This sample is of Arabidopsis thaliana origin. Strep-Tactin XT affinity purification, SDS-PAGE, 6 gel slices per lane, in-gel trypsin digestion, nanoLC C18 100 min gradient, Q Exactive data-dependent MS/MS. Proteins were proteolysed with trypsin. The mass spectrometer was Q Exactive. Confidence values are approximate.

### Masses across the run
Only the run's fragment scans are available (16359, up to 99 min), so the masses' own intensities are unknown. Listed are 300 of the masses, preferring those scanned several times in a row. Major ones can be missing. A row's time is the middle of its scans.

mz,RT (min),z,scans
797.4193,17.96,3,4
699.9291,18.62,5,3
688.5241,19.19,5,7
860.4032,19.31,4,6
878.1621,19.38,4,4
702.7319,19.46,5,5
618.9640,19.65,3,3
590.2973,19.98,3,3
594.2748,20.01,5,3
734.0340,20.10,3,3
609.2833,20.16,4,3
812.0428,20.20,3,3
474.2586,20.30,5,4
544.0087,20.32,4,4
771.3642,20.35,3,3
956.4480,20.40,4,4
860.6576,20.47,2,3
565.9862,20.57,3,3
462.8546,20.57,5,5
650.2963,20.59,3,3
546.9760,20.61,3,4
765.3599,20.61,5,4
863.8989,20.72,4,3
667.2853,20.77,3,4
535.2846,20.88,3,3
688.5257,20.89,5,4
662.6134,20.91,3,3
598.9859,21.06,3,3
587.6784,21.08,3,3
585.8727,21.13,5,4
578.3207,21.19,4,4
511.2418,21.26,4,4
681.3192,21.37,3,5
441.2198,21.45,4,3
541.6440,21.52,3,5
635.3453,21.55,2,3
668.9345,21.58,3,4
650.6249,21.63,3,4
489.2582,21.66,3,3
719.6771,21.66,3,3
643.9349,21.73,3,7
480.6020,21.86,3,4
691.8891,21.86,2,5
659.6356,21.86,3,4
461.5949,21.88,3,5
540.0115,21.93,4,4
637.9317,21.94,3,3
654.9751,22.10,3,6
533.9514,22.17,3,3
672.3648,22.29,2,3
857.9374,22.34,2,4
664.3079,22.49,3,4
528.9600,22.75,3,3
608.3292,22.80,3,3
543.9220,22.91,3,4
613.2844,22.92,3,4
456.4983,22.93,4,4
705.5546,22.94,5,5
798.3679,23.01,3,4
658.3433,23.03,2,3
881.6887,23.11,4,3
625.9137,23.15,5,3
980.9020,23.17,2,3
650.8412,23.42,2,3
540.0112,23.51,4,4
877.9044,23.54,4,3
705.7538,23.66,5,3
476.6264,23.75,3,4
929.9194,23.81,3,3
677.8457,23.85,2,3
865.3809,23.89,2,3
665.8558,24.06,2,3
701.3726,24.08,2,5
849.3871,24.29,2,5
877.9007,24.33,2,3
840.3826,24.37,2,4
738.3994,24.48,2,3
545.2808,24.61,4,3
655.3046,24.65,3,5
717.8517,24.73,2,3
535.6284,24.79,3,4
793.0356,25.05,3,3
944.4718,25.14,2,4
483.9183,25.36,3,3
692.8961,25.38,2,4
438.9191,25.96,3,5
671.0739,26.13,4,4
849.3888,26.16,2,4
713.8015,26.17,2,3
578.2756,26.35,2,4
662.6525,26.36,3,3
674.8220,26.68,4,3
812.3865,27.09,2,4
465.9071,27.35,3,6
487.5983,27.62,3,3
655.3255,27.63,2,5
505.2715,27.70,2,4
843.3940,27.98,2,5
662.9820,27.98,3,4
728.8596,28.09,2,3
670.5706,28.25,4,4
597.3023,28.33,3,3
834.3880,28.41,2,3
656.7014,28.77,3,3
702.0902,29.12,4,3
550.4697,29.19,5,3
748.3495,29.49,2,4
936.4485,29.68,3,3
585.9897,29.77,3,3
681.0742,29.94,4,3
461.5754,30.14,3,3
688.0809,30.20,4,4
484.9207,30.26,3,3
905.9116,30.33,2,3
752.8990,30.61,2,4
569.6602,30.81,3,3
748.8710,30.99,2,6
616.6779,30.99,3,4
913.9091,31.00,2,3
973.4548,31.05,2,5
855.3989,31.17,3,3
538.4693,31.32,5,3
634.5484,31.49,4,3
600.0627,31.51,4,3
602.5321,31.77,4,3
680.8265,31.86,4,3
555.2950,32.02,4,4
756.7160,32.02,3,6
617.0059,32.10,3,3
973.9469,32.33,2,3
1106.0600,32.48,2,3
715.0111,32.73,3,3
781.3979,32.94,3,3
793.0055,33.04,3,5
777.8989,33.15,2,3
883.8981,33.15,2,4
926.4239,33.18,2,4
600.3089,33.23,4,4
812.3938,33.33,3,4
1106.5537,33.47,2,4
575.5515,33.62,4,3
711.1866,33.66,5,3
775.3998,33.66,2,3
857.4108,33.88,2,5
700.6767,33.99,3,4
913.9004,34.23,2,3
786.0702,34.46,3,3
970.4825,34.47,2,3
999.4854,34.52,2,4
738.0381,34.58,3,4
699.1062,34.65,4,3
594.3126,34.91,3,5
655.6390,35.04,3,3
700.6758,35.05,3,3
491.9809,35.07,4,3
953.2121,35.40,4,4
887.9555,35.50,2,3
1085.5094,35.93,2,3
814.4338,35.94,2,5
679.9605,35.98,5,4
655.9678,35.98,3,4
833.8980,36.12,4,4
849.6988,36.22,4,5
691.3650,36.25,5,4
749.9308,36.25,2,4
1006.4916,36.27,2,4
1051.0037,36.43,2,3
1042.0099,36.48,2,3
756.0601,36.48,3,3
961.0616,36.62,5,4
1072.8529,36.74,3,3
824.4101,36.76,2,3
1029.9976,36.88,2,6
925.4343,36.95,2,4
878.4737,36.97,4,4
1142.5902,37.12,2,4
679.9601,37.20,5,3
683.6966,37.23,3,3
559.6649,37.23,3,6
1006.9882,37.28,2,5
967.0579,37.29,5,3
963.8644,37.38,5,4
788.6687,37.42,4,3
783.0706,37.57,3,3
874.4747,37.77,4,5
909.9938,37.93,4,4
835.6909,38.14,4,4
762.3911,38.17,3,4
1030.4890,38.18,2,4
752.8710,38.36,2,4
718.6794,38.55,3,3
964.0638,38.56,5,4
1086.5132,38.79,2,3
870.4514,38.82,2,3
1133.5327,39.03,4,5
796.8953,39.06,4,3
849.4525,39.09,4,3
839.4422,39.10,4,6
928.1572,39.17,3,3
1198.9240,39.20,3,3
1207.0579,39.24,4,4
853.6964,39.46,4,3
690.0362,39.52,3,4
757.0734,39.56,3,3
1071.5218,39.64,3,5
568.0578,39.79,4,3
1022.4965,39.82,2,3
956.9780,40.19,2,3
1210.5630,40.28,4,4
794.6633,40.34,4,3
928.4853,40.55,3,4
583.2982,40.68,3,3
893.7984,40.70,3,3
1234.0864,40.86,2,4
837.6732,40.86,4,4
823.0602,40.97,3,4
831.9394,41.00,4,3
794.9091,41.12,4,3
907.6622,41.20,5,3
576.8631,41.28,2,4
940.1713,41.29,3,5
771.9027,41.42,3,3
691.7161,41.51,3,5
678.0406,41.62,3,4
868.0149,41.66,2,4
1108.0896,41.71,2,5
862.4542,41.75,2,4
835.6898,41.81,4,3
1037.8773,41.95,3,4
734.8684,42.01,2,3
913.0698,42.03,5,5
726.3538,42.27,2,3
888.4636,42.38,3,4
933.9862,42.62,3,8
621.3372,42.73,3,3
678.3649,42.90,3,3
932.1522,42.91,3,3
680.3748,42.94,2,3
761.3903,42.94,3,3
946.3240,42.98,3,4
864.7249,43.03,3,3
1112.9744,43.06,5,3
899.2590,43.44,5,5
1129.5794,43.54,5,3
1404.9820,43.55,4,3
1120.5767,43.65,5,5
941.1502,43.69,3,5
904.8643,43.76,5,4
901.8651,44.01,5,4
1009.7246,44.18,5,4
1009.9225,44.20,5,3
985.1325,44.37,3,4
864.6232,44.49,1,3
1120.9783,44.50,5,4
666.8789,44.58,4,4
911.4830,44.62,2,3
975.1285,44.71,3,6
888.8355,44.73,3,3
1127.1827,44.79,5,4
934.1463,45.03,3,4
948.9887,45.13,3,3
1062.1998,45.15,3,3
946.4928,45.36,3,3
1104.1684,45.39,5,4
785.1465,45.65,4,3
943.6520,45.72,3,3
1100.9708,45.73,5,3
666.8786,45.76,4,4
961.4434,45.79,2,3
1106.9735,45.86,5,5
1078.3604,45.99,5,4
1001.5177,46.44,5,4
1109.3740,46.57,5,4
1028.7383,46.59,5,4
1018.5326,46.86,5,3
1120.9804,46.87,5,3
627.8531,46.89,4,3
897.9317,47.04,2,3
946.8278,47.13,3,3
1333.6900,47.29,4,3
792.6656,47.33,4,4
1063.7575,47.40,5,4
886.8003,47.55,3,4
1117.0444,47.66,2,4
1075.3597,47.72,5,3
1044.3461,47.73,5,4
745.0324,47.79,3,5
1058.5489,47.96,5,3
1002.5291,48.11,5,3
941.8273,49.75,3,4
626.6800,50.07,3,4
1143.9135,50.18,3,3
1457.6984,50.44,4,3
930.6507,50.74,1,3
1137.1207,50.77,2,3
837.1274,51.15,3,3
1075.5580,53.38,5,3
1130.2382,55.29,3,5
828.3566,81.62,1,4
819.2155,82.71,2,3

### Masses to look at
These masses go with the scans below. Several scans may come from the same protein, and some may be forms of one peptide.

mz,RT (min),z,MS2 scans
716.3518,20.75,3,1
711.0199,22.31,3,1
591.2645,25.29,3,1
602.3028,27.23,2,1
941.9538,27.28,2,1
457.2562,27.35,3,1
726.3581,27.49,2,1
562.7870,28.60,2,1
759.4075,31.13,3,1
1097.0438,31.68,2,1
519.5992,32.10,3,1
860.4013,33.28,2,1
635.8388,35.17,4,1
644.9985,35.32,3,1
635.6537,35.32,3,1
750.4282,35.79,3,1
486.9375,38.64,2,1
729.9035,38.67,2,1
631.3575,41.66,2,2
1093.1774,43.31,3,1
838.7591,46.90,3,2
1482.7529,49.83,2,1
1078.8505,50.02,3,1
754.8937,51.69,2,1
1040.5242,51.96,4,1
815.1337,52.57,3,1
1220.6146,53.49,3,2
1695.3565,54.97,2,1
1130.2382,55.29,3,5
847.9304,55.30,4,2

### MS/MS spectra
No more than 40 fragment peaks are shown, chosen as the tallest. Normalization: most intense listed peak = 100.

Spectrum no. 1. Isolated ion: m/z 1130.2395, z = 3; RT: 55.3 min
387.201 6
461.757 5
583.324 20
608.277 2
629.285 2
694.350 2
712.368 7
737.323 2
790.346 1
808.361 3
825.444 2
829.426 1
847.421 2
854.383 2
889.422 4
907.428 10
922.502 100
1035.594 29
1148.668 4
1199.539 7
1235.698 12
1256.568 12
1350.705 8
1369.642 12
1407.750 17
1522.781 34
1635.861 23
First choice: YM[Oxidation]SPIEAVEYGLIDGVIDGDSIIPLEPVPDR
Est. probability: 0.99
Competing matches: none close
Protein: ATP-dependent Clp protease proteolytic subunit 4, chloroplastic (CLPP4, Q94B60)
Identified fragments: {"387.201": "y3", "461.757": "y8^2+", "583.324": "y5", "608.277": "b5", "694.350": "y6-H2O", "712.368": "y6", "737.323": "b6", "790.346": "b7-H2O", "808.361": "b7", "825.444": "y7", "889.422": "b8-H2O", "907.428": "b8", "922.502": "y8", "1035.594": "y9", "1148.668": "y10", "1199.539": "b10", "1235.698": "y11", "1256.568": "b11", "1369.642": "b12", "1407.750": "y13", "1522.781": "y14", "1635.861": "y15"}

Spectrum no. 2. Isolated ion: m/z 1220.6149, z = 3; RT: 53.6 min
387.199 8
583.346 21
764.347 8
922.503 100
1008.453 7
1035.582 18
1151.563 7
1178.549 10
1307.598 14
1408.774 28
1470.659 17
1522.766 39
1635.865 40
Compared with scan 1, the neutral mass is about 271.13 Da heavier. The peaks in common include that scan's y3, y8, y9, y14 and y15. Shifted by that mass: that scan's b6 to 1008.453 (b8 here), b8 to 1178.549 (b10 here), b10 to 1470.659 (b12 here).
First choice: DRYM[Oxidation]SPIEAVEYGLIDGVIDGDSIIPLEPVPDR
Est. probability: 0.90
Competing matches: none close
Protein: ATP-dependent Clp protease proteolytic subunit 4, chloroplastic (CLPP4, Q94B60)
Identified fragments: {"387.199": "y3", "764.347": "b13^2+", "922.503": "y8", "1008.453": "b8", "1035.582": "y9", "1178.549": "b10", "1307.598": "b11", "1470.659": "b12", "1522.766": "y14", "1635.865": "y15"}

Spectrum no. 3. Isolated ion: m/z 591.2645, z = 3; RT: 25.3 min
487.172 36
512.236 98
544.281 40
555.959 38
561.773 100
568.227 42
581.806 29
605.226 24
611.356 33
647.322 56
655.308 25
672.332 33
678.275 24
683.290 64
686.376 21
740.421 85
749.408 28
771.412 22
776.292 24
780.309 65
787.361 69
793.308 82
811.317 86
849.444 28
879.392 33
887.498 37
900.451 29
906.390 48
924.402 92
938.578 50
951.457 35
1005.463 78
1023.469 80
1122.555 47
First choice: YDDNAAVVIDQEGNPK, carrying an aluminium ion in place of three protons (+23.958 Da) at an undetermined site
Est. probability: 0.40
Competing matches: none of these, probability 0.60
Protein: Large ribosomal subunit protein uL14c (rpl14, P56792), if the peptide is right
Identified fragments: {"512.236": "y9^2+", "561.773": "y10^2+", "655.308": "y6-NH3", "672.332": "y6", "793.308": "y7-H2O", "811.317": "y7", "906.390": "y8-H2O", "924.402": "y8", "1005.463": "y9-H2O", "1023.469": "y9"}

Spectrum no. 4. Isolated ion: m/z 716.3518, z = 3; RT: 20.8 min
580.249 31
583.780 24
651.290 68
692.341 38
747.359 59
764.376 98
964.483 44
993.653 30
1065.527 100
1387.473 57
First choice: EVM[Oxidation]HNKNNVTSIIAGC[Carbamidomethyl]TSR
Est. probability: 0.90
Competing matches: none close
Protein: ATP-dependent Clp protease proteolytic subunit 4, chloroplastic (CLPP4, Q94B60)
Identified fragments: {"580.249": "y5", "651.290": "y6", "692.341": "b12^2+", "747.359": "y7-NH3", "764.376": "y7", "964.483": "y9", "1065.527": "y10"}

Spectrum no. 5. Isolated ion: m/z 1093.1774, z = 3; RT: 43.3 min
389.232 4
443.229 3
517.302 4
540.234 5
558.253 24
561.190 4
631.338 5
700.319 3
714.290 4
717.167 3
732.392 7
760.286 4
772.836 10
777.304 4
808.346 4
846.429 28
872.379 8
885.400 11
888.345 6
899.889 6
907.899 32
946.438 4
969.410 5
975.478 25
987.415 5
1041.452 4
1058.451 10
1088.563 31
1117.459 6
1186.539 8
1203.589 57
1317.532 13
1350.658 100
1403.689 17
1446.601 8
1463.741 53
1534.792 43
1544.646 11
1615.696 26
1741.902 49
First choice: DKNAEPTEC[Carbamidomethyl]E[Methyl]EQVAQALFDLENTNQELK
Est. probability: 0.45
Competing matches: DKNAEPTEC[Carbamidomethyl]EE[Methyl]QVAQALFDLENTNQELK, probability 0.45; none of these, probability 0.10
The peaks do not settle the modification site.
Protein: Small ribosomal subunit protein eS7x (RPS7C, Q8LD03)
Identified fragments under the best match: {"443.229": "int. KNAE", "517.302": "y4", "558.253": "b5", "631.338": "y5", "714.290": "b12-H2O^2+", "732.392": "y6", "760.286": "int. PTEC[Carbamidomethyl]E[Methyl]E", "772.836": "b13^2+", "808.346": "b14^2+", "846.429": "y7", "872.379": "b15^2+", "885.400": "b8", "907.899": "b16^2+", "975.478": "y8", "1088.563": "y9", "1203.589": "y10", "1317.532": "b11", "1350.658": "y11", "1463.741": "y12", "1534.792": "y13", "1544.646": "b13", "1615.696": "b14"}

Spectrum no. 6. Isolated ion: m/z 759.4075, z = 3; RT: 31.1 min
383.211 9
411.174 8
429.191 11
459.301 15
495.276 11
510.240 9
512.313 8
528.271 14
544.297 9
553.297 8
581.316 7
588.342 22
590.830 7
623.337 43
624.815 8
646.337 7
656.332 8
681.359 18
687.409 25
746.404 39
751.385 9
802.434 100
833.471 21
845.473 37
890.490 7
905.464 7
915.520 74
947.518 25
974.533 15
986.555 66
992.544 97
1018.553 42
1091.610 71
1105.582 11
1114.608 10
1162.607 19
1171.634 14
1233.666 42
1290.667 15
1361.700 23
First choice: IMIHQPLGGASGQAIDVEIQAK
Est. probability: 0.99
Competing matches: none close
Protein: ATP-dependent Clp protease proteolytic subunit 4, chloroplastic (CLPP4, Q94B60)
Identified fragments: {"459.301": "y4", "495.276": "b4", "544.297": "b11-H2O^2+", "553.297": "b11^2+", "588.342": "y5", "623.337": "b5", "681.359": "b14^2+", "687.409": "y6", "802.434": "y7", "833.471": "b7", "890.490": "b8", "915.520": "y8", "947.518": "b9", "986.555": "y9", "1018.553": "b10", "1105.582": "b11", "1114.608": "y10", "1162.607": "b12", "1171.634": "y11", "1290.667": "b13", "1361.700": "b14"}

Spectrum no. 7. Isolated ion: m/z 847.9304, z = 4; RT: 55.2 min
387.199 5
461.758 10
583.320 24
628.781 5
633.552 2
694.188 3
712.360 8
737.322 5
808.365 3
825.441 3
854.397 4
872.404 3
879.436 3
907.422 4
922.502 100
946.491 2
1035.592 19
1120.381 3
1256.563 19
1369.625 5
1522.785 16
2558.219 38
The same neutral mass as scan 1, in a different charge state and at about the same time. Recurring here: that scan's y3, y5, y6, y7, y8, y8^2+, y9 and y14.
First choice: YM[Oxidation]SPIEAVEYGLIDGVIDGDSIIPLEPVPDR
Est. probability: 0.90
Competing matches: none close
Protein: ATP-dependent Clp protease proteolytic subunit 4, chloroplastic (CLPP4, Q94B60)
Identified fragments: {"387.199": "y3", "461.758": "y8^2+", "583.320": "y5", "712.360": "y6", "737.322": "b6", "808.365": "b7", "825.441": "y7", "879.436": "a8", "907.422": "b8", "922.502": "y8", "1035.592": "y9", "1256.563": "b11", "1369.625": "b12", "1522.785": "y14"}

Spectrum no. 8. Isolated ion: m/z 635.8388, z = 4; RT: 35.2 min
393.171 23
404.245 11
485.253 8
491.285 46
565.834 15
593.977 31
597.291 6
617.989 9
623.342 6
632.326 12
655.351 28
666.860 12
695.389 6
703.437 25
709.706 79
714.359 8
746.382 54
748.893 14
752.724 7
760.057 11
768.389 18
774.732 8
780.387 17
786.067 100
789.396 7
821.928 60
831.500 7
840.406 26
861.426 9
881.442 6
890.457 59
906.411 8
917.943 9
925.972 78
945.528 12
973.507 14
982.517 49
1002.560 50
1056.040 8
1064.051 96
First choice: AITQYIAHFYSDKGNQLVSLGSK
Est. probability: 0.99
Competing matches: none close
Protein: Glutathione S-transferase F7 (GSTF7, Q9SRY5)
Identified fragments: {"404.245": "y4", "485.253": "int. YIAH", "491.285": "y5", "565.834": "y11^2+", "593.977": "y16^3+", "623.342": "y12^2+", "655.351": "y18^3+", "666.860": "y13^2+", "703.437": "y7", "709.706": "y19^3+", "786.067": "y21^3+", "789.396": "b14-H2O^2+", "821.928": "y15^2+", "831.500": "y8", "881.442": "b8-NH3", "890.457": "y16^2+", "925.972": "y17^2+", "945.528": "y9", "973.507": "y18-H2O^2+", "982.517": "y18^2+", "1002.560": "y10", "1064.051": "y19^2+"}

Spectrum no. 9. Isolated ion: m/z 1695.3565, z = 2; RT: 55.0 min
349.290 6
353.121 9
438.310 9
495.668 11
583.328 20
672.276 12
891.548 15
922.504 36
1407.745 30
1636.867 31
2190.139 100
First choice: YM[Oxidation]SPIEAVEYGLIDGVIDGDSIIPLEPVPDR at M+1
Est. probability: 0.60
Competing matches: none of these, probability 0.40
Protein: ATP-dependent Clp protease proteolytic subunit 4, chloroplastic (CLPP4, Q94B60), if the peptide is right
Identified fragments: {"583.328": "y5", "922.504": "y8", "1407.745": "y13", "2190.139": "y21"}

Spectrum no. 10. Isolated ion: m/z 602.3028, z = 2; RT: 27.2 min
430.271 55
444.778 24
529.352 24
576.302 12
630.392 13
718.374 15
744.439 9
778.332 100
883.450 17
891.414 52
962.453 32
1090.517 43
First choice: LGAAIC[Carbamidomethyl]WE[Methyl]NR
Est. probability: 0.30
Competing matches: LGAAIC[Carbamidomethyl]WENR[Methyl], probability 0.05; none of these, probability 0.65
The peaks do not settle the modification site.
Protein: Nitrilase 1 (NIT1, P32961) (or a close relative), if the peptide is right
Identified fragments under the best match: {"778.332": "y5", "891.414": "y6", "962.453": "y7", "1090.517": "y9"}

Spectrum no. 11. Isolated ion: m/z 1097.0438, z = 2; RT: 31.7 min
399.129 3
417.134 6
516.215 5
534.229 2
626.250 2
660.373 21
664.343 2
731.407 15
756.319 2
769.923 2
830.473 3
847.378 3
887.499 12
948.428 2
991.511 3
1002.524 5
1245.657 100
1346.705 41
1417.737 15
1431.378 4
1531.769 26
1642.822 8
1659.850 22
First choice: DMSTVQNATPFNGVAPSTTVR
Est. probability: 0.90
Competing matches: none close
Protein: Nitrilase 1 (NIT1, P32961)
Identified fragments: {"516.215": "b5-H2O", "534.229": "b5", "660.373": "y6", "731.407": "y7", "830.473": "y8", "847.378": "b8", "887.499": "y9", "948.428": "b9", "1245.657": "y12", "1346.705": "y13", "1417.737": "y14", "1531.769": "y15", "1642.822": "y16-NH3", "1659.850": "y16"}

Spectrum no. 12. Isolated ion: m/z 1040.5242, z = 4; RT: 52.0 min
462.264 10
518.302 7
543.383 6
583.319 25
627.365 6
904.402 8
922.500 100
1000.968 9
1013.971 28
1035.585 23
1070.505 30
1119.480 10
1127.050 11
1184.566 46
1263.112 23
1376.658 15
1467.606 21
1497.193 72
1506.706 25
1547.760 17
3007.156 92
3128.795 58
Relative to scan 2, this peptide measures about 499.24 Da heavier. Recurring here: that scan's y8 and y9. Shifted by that mass, divided by the ion's charge: scan 2's b13^2+ to 1013.971 (b17^2+ here).
First choice: DIDRDRYM[Oxidation]SPIEAVEYGLIDGVIDGDSIIPLEPVPDR
Est. probability: 0.60
Competing matches: none of these, probability 0.40
Protein: ATP-dependent Clp protease proteolytic subunit 4, chloroplastic (CLPP4, Q94B60), if the peptide is right
Identified fragments: {"518.302": "y9^2+", "583.319": "y5", "922.500": "y8", "1013.971": "b17^2+", "1035.585": "y9", "1070.505": "b18^2+", "1127.050": "b19^2+", "1184.566": "b20^2+", "1376.658": "b24^2+", "1497.193": "b27-H2O^2+"}

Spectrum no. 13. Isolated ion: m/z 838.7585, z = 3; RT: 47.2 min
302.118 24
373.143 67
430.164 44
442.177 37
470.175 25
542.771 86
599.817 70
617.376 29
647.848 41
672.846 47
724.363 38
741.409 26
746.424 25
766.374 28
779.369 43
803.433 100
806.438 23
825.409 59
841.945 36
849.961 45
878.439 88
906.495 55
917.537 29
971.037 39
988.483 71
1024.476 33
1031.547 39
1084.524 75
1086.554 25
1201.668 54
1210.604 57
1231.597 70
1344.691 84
First choice: [Gln->pyro-Glu]-QFNGGSELQLILDKYTGTGFQSK
Est. probability: 0.90
Competing matches: none close
Protein: Xyloglucan endotransglucosylase/hydrolase protein 4 (XTH4, Q39099)
Identified fragments: {"373.143": "b3", "430.164": "b4", "470.175": "b5-NH3", "672.846": "y12^2+", "724.363": "y7", "825.409": "y8", "849.961": "y15^2+", "906.495": "y16^2+", "971.037": "y17^2+", "988.483": "y9", "1231.597": "y11", "1344.691": "y12"}

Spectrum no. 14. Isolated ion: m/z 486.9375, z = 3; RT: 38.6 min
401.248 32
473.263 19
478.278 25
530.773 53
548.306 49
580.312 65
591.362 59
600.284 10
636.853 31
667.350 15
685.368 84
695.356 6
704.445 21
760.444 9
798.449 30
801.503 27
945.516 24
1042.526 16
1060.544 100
First choice: SVIVDFIHSLNSK
Est. probability: 0.99
Competing matches: none close
Protein: Protein EXORDIUM-like 2 (EXL2, Q9FE06)
Identified fragments: {"473.263": "y8^2+", "530.773": "y9^2+", "548.306": "y5", "580.312": "y10^2+", "636.853": "y11^2+", "667.350": "y6-H2O", "685.368": "y6", "798.449": "y7", "945.516": "y8", "1042.526": "y9-H2O", "1060.544": "y9"}

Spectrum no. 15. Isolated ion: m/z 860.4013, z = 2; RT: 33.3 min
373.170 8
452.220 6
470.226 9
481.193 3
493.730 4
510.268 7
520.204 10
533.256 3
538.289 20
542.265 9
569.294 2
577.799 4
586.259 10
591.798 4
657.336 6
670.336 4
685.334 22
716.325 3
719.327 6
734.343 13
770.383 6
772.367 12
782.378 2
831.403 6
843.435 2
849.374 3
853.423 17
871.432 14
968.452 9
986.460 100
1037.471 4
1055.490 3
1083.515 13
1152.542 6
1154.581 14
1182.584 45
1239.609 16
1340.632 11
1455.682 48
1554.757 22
First choice: SEALHFSVDPVGTDVM[Oxidation]
Est. probability: 0.99
Competing matches: none close
Protein: mitogen-activated protein kinase kinase kinase (AT9943_LOCUS8293, A0A7G2ECS2)
Identified fragments: {"470.226": "int. PVGTD", "481.193": "y4", "493.730": "b9^2+", "520.204": "y5-H2O", "533.256": "b10-H2O^2+", "542.265": "b10^2+", "569.294": "int. PVGTDV", "591.798": "b11^2+", "657.336": "a6", "685.334": "b6", "716.325": "y7-H2O", "719.327": "b14-H2O^2+", "734.343": "y7", "772.367": "b7", "843.435": "a8", "849.374": "y8", "853.423": "b8-H2O", "871.432": "b8", "968.452": "b9-H2O", "986.460": "b9", "1083.515": "b10", "1182.584": "b11", "1239.609": "b12", "1340.632": "b13", "1455.682": "b14", "1554.757": "b15"}

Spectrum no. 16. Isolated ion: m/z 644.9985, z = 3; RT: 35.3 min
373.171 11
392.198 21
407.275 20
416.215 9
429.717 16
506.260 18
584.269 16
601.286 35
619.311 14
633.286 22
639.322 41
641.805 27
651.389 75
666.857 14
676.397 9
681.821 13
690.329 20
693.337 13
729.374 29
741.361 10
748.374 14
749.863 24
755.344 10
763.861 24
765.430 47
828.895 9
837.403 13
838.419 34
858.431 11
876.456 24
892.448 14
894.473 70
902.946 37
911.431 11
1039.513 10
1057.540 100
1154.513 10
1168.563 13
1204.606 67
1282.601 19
First choice: KEDLDKFYENPFFLK
Est. probability: 0.99
Competing matches: none close
Protein: mitogen-activated protein kinase kinase kinase (AT9943_LOCUS8293, A0A7G2ECS2)
Identified fragments: {"373.171": "b3", "392.198": "int. PFF", "429.717": "b7-H2O^2+", "601.286": "b5", "633.286": "b10-NH3^2+", "639.322": "parent-NH3^3+", "641.805": "b10^2+", "651.389": "y5", "666.857": "y10^2+", "681.821": "b11-NH3^2+", "690.329": "b11^2+", "729.374": "b6", "755.344": "b12-NH3^2+", "763.861": "b12^2+", "765.430": "y6", "828.895": "b13-NH3^2+", "837.403": "b13^2+", "838.419": "y13^2+", "858.431": "b7-H2O", "876.456": "b7", "894.473": "y7", "902.946": "y14^2+", "1039.513": "b8", "1057.540": "y8", "1168.563": "b9", "1204.606": "y9", "1282.601": "b10"}

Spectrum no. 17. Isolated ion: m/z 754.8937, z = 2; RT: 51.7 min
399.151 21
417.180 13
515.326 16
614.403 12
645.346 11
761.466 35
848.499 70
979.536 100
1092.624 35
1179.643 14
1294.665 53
First choice: DVDSLMSFVNLLR
Est. probability: 0.99
Competing matches: none close
Protein: 5'-adenylylsulfate reductase 2, chloroplastic (APR2, P92981)
Identified fragments: {"399.151": "b4-H2O", "515.326": "y4", "614.403": "y5", "761.466": "y6", "848.499": "y7", "979.536": "y8", "1092.624": "y9", "1179.643": "y10", "1294.665": "y11"}

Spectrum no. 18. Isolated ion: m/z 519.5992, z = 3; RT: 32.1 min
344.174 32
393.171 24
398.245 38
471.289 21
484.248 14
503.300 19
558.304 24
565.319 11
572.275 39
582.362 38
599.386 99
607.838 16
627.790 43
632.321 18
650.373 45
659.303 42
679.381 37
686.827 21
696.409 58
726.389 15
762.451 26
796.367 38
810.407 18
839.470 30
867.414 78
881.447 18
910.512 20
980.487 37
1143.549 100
First choice: AITQYIAHFYSDK
Est. probability: 0.99
Competing matches: none close
Protein: Glutathione S-transferase F7 (GSTF7, Q9SRY5)
Identified fragments: {"572.275": "y9^2+", "627.790": "y10-NH3^2+", "659.303": "y5", "686.827": "y11^2+", "796.367": "y6", "867.414": "y7", "881.447": "b8-NH3", "980.487": "y8", "1143.549": "y9"}

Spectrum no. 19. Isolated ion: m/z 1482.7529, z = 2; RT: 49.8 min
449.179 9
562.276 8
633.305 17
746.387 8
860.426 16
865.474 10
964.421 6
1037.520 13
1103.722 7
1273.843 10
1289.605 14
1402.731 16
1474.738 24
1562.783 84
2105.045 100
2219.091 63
First choice: [Gln->pyro-Glu]-QEAHLALNPFGQIPALEDGDLTLFESR
Est. probability: 0.90
Competing matches: none close
Protein: Glutathione S-transferase F8, chloroplastic (GSTF8, Q96266)
Identified fragments: {"449.179": "b4", "633.305": "b6", "746.387": "b7", "860.426": "b8", "865.474": "y7", "1037.520": "y9", "1289.605": "b12", "1402.731": "b13", "1562.783": "y14", "2105.045": "y19", "2219.091": "y20"}

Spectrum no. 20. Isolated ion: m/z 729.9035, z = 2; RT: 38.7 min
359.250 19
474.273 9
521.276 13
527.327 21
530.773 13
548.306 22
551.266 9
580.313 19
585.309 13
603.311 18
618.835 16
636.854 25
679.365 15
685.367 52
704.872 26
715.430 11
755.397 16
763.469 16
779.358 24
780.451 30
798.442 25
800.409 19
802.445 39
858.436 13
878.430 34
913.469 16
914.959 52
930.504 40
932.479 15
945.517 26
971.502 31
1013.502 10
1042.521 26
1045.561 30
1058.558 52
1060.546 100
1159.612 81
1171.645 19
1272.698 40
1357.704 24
The same neutral mass as scan 14, at another charge and at about the same time. Recurring here: that scan's y5, y6, y7, y8, y9, y9^2+, y10^2+ and y11^2+.
First choice: SVIVDFIHSLNSK
Est. probability: 0.99
Competing matches: none close
Protein: Protein EXORDIUM-like 2 (EXL2, Q9FE06)
Identified fragments: {"530.773": "y9^2+", "548.306": "y5", "580.313": "y10^2+", "636.854": "y11^2+", "685.367": "y6", "798.442": "y7", "945.517": "y8", "1060.546": "y9", "1159.612": "y10", "1272.698": "y11"}

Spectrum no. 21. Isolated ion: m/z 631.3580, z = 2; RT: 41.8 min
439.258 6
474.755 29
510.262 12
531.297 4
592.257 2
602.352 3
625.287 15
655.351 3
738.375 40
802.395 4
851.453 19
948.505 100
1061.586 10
First choice: SLLPIIDSFEK
Est. probability: 0.99
Competing matches: none close
Protein: GrpE protein homolog (C24_LOCUS3506, A0A5S9WM58)
Identified fragments: {"439.258": "int. PIID", "474.755": "y8^2+", "510.262": "y4", "531.297": "y9^2+", "625.287": "y5", "738.375": "y6", "851.453": "y7", "948.505": "y8", "1061.586": "y9"}

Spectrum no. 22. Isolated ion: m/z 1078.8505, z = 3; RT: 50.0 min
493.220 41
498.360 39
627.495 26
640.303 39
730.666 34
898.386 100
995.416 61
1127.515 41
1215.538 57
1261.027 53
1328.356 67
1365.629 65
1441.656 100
First choice: DAM[Oxidation]DSFAQLTSSLPSLIVQSTQGSNFN[Deamidated]GSSK
Est. probability: 0.55
Competing matches: none of these, probability 0.45
Protein: mitogen-activated protein kinase kinase kinase (AT9943_LOCUS8293, A0A7G2ECS2), if the peptide is right
Identified fragments: {"493.220": "y5", "640.303": "y6", "898.386": "y9", "995.416": "b9", "1127.515": "y11", "1441.656": "y14"}

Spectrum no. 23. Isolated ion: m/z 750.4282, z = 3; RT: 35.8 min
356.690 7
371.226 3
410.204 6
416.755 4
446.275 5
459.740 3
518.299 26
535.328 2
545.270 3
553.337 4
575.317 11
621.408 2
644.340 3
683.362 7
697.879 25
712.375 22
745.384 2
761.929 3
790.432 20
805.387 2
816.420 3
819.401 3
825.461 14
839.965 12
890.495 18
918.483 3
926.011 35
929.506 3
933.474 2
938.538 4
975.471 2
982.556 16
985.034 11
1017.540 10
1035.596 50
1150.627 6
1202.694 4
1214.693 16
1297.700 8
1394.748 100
First choice: VSVIATVGKPFDPLLHEAISR
Est. probability: 0.99
Competing matches: none close
Protein: GrpE protein homolog (C24_LOCUS3506, A0A5S9WM58)
Identified fragments: {"356.690": "y6^2+", "446.275": "y4", "518.299": "y9^2+", "553.337": "b6-H2O", "575.317": "y5", "697.879": "y12^2+", "712.375": "y6", "761.929": "y13^2+", "790.432": "y14^2+", "825.461": "y7", "839.965": "y15^2+", "890.495": "y16^2+", "926.011": "y17^2+", "929.506": "b18-NH3^2+", "938.538": "y8", "982.556": "y18^2+", "1035.596": "y9", "1150.627": "y10", "1214.693": "b12", "1297.700": "y11", "1394.748": "y12"}

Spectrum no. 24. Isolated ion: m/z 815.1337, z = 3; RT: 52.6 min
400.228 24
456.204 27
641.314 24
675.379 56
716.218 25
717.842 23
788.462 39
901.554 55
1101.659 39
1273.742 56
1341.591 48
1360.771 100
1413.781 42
First choice: ADVSTIALGIAASTASIILGAGTK[Carbamidomethyl]GK
Est. probability: 0.35
Competing matches: none of these, probability 0.65
Protein: ATP-dependent Clp protease proteolytic subunit 4, chloroplastic (CLPP4, Q94B60), if the peptide is right
Identified fragments: {"456.204": "b5-H2O", "675.379": "y7", "788.462": "y8", "901.554": "y9", "1101.659": "y11", "1273.742": "y13", "1360.771": "y14", "1413.781": "y15-H2O"}

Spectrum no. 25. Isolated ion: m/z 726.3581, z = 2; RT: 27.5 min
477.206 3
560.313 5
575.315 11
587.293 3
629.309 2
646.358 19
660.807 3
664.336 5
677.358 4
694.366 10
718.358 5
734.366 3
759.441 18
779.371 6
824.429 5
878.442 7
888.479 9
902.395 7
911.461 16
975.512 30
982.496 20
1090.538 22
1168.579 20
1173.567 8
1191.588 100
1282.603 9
First choice: IM[Oxidation]TDSELATDLAR
Est. probability: 0.99
Competing matches: none close
Protein: DUF7026 domain-containing protein (At5g64480, Q9FGE8)
Identified fragments: {"477.206": "b4", "575.315": "y5", "587.293": "y11-H2O^2+", "646.358": "y6", "660.807": "y12-H2O^2+", "759.441": "y7", "888.479": "y8", "975.512": "y9", "1090.538": "y10", "1173.567": "y11-H2O", "1191.588": "y11"}

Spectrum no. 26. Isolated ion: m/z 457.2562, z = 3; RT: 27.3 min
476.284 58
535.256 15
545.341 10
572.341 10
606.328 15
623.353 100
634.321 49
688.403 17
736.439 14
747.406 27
First choice: FSGKDVIFVTTR
Est. probability: 0.90
Competing matches: none close
Protein: Small ribosomal subunit protein eS7x (RPS7C, Q8LD03)
Identified fragments: {"476.284": "y4", "535.256": "b5", "606.328": "y5-NH3", "623.353": "y5", "634.321": "b6", "736.439": "y6", "747.406": "b7"}

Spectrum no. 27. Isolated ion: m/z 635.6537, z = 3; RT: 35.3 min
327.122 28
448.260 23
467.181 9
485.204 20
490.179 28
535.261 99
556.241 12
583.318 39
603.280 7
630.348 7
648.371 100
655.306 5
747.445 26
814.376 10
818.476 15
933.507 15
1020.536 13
First choice: YYYLPNASDAVISATTR
Est. probability: 0.99
Competing matches: none close
Protein: Magnesium-chelatase subunit ChlD, chloroplastic (CHLD, Q9SJE1)
Identified fragments: {"448.260": "y4", "485.204": "int. PNASD", "556.241": "int. PNASDA", "603.280": "b4", "630.348": "y6-H2O", "648.371": "y6", "747.445": "y7", "814.376": "b6", "818.476": "y8", "933.507": "y9", "1020.536": "y10"}

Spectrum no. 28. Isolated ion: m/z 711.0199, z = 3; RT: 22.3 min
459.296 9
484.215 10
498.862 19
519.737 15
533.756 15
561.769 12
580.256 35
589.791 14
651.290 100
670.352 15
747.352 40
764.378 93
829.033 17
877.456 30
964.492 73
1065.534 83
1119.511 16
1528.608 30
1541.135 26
Relative to scan 4, this peptide measures about 16.00 Da lighter. Recurring here: scan 4's y5, y6, y7, y9 and y10.
First choice: EVMHNKNNVTSIIAGC[Carbamidomethyl]TSR
Est. probability: 0.90
Competing matches: none close
Protein: ATP-dependent Clp protease proteolytic subunit 4, chloroplastic (CLPP4, Q94B60)
Identified fragments: {"484.215": "b8^2+", "533.756": "b9^2+", "580.256": "y5", "651.290": "y6", "747.352": "y7-NH3", "764.378": "y7", "877.456": "y8", "964.492": "y9", "1065.534": "y10"}

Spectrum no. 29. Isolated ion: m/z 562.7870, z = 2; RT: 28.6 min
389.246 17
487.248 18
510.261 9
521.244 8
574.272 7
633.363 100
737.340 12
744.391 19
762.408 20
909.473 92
First choice: SQFEPFIEK
Est. probability: 0.99
Competing matches: none close
Protein: mitogen-activated protein kinase kinase kinase (AT9943_LOCUS8293, A0A7G2ECS2)
Identified fragments: {"389.246": "y3", "510.261": "y8-H2O^2+", "633.363": "y5", "744.391": "y6-H2O", "762.408": "y6", "909.473": "y7"}

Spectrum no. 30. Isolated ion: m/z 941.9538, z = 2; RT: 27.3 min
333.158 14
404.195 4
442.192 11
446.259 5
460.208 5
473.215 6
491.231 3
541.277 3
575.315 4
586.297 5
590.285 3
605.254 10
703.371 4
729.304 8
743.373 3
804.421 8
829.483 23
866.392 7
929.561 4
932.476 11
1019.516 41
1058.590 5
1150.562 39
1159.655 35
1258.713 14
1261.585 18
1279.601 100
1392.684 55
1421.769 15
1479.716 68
First choice: FANASIEMSQTQESAIR
Est. probability: 0.99
Competing matches: none close
Protein: ATP-dependent Clp protease proteolytic subunit 4, chloroplastic (CLPP4, Q94B60)
Identified fragments: {"333.158": "b3", "404.195": "b4", "473.215": "b5-H2O", "491.231": "b5", "575.315": "y5", "586.297": "b6-H2O", "703.371": "y6", "804.421": "y7", "932.476": "y8", "1019.516": "y9", "1150.562": "y10", "1261.585": "y11-H2O", "1279.601": "y11", "1392.684": "y12", "1479.716": "y13"}

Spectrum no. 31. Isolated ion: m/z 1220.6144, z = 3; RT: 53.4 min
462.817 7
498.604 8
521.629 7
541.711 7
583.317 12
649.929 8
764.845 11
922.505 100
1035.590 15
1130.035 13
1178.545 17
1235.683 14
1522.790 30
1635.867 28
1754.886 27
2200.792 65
Same precursor as scan 2 and at about the same time. Recurring here: scan 2's b10, y8, y9, y14 and y15.
First choice: DRYM[Oxidation]SPIEAVEYGLIDGVIDGDSIIPLEPVPDR
Est. probability: 0.60
Competing matches: none of these, probability 0.40
Protein: ATP-dependent Clp protease proteolytic subunit 4, chloroplastic (CLPP4, Q94B60), if the peptide is right
Identified fragments: {"583.317": "y5", "922.505": "y8", "1035.590": "y9", "1178.545": "b10", "1235.683": "y11", "1522.790": "y14", "1635.867": "y15"}

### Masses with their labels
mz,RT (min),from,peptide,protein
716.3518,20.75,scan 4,EVM[Oxidation]HNKNNVTSIIAGC[Carbamidomethyl]TSR,CLPP4
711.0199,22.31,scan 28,EVMHNKNNVTSIIAGC[Carbamidomethyl]TSR,CLPP4
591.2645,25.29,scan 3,YDDNAAVVIDQEGNPK with an aluminium ion in place of three protons (+23.958 Da) (unlocalised) (only a guess),"rpl14, if the peptide is right"
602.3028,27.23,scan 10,LGAAIC[Carbamidomethyl]WE[Methyl]NR (only a guess),"NIT1 (or a close relative), if the peptide is right"
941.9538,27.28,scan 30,FANASIEMSQTQESAIR,CLPP4
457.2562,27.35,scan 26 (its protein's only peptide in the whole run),FSGKDVIFVTTR,RPS7C (rests on one peptide)
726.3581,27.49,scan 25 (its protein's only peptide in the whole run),IM[Oxidation]TDSELATDLAR,DUF7026 domain-containing protein (Q9FGE8) (rests on one peptide)
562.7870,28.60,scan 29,SQFEPFIEK,mitogen-activated protein kinase kinase kinase (A0A7G2ECS2)
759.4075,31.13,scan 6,IMIHQPLGGASGQAIDVEIQAK,CLPP4
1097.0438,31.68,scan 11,DMSTVQNATPFNGVAPSTTVR,NIT1
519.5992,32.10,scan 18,AITQYIAHFYSDK,GSTF7
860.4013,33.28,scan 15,SEALHFSVDPVGTDVM[Oxidation],mitogen-activated protein kinase kinase kinase (A0A7G2ECS2)
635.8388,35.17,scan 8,AITQYIAHFYSDKGNQLVSLGSK,GSTF7
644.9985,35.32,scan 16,KEDLDKFYENPFFLK,mitogen-activated protein kinase kinase kinase (A0A7G2ECS2)
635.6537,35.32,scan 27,YYYLPNASDAVISATTR,CHLD
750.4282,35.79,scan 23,VSVIATVGKPFDPLLHEAISR,GrpE protein homolog (A0A5S9WM58)
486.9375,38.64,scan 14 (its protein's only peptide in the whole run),SVIVDFIHSLNSK,EXL2 (rests on one peptide)
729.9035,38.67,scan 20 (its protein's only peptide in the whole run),SVIVDFIHSLNSK,EXL2 (rests on one peptide)
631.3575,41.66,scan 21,SLLPIIDSFEK,GrpE protein homolog (A0A5S9WM58)
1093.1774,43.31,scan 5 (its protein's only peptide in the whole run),DKNAEPTEC[Carbamidomethyl]E[Methyl]EQVAQALFDLENTNQELK (site uncertain),RPS7C (rests on one peptide)
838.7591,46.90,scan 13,[Gln->pyro-Glu]-QFNGGSELQLILDKYTGTGFQSK,XTH4
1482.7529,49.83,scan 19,[Gln->pyro-Glu]-QEAHLALNPFGQIPALEDGDLTLFESR,GSTF8
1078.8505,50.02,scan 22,DAM[Oxidation]DSFAQLTSSLPSLIVQSTQGSNFN[Deamidated]GSSK (uncertain),"mitogen-activated protein kinase kinase kinase (A0A7G2ECS2), if the peptide is right"
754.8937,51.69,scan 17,DVDSLMSFVNLLR,APR2
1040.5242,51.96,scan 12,DIDRDRYM[Oxidation]SPIEAVEYGLIDGVIDGDSIIPLEPVPDR (uncertain),"CLPP4, if the peptide is right"
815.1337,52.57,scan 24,ADVSTIALGIAASTASIILGAGTK[Carbamidomethyl]GK (only a guess),"CLPP4, if the peptide is right"
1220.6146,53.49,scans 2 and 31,DRYM[Oxidation]SPIEAVEYGLIDGVIDGDSIIPLEPVPDR,CLPP4
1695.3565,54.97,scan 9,YM[Oxidation]SPIEAVEYGLIDGVIDGDSIIPLEPVPDR at M+1 (uncertain),"CLPP4, if the peptide is right"
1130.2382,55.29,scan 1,YM[Oxidation]SPIEAVEYGLIDGVIDGDSIIPLEPVPDR,CLPP4
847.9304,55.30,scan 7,YM[Oxidation]SPIEAVEYGLIDGVIDGDSIIPLEPVPDR,CLPP4

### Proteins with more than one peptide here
- Scans 1, 2, 4, 6, 7, 28 and 30: 5 peptides of ATP-dependent Clp protease proteolytic subunit 4, chloroplastic (CLPP4, Q94B60). These scans cover residues 58-74, 180-220 and 232-264 of its 292 residues. Scans 9, 12, 24 and 31 may belong here too.
- Scans 5 and 26: 2 peptides of Small ribosomal subunit protein eS7x (RPS7C, Q8LD03). These scans cover residues 11-38 and 88-99 of its 190 residues.
- Scans 8 and 18: 2 peptides of Glutathione S-transferase F7 (GSTF7, Q9SRY5). These scans cover residues 70-92 of its 209 residues.
- Scans 15, 16 and 29: 3 peptides of mitogen-activated protein kinase kinase kinase (AT9943_LOCUS8293, A0A7G2ECS2). These scans cover residues 475-489 and 609-633 of its 633 residues. Scan 22 may belong here too.
- Scans 21 and 23: 2 peptides of GrpE protein homolog (C24_LOCUS3506, A0A5S9WM58). These scans cover residues 161-171 and 206-226 of its 279 residues.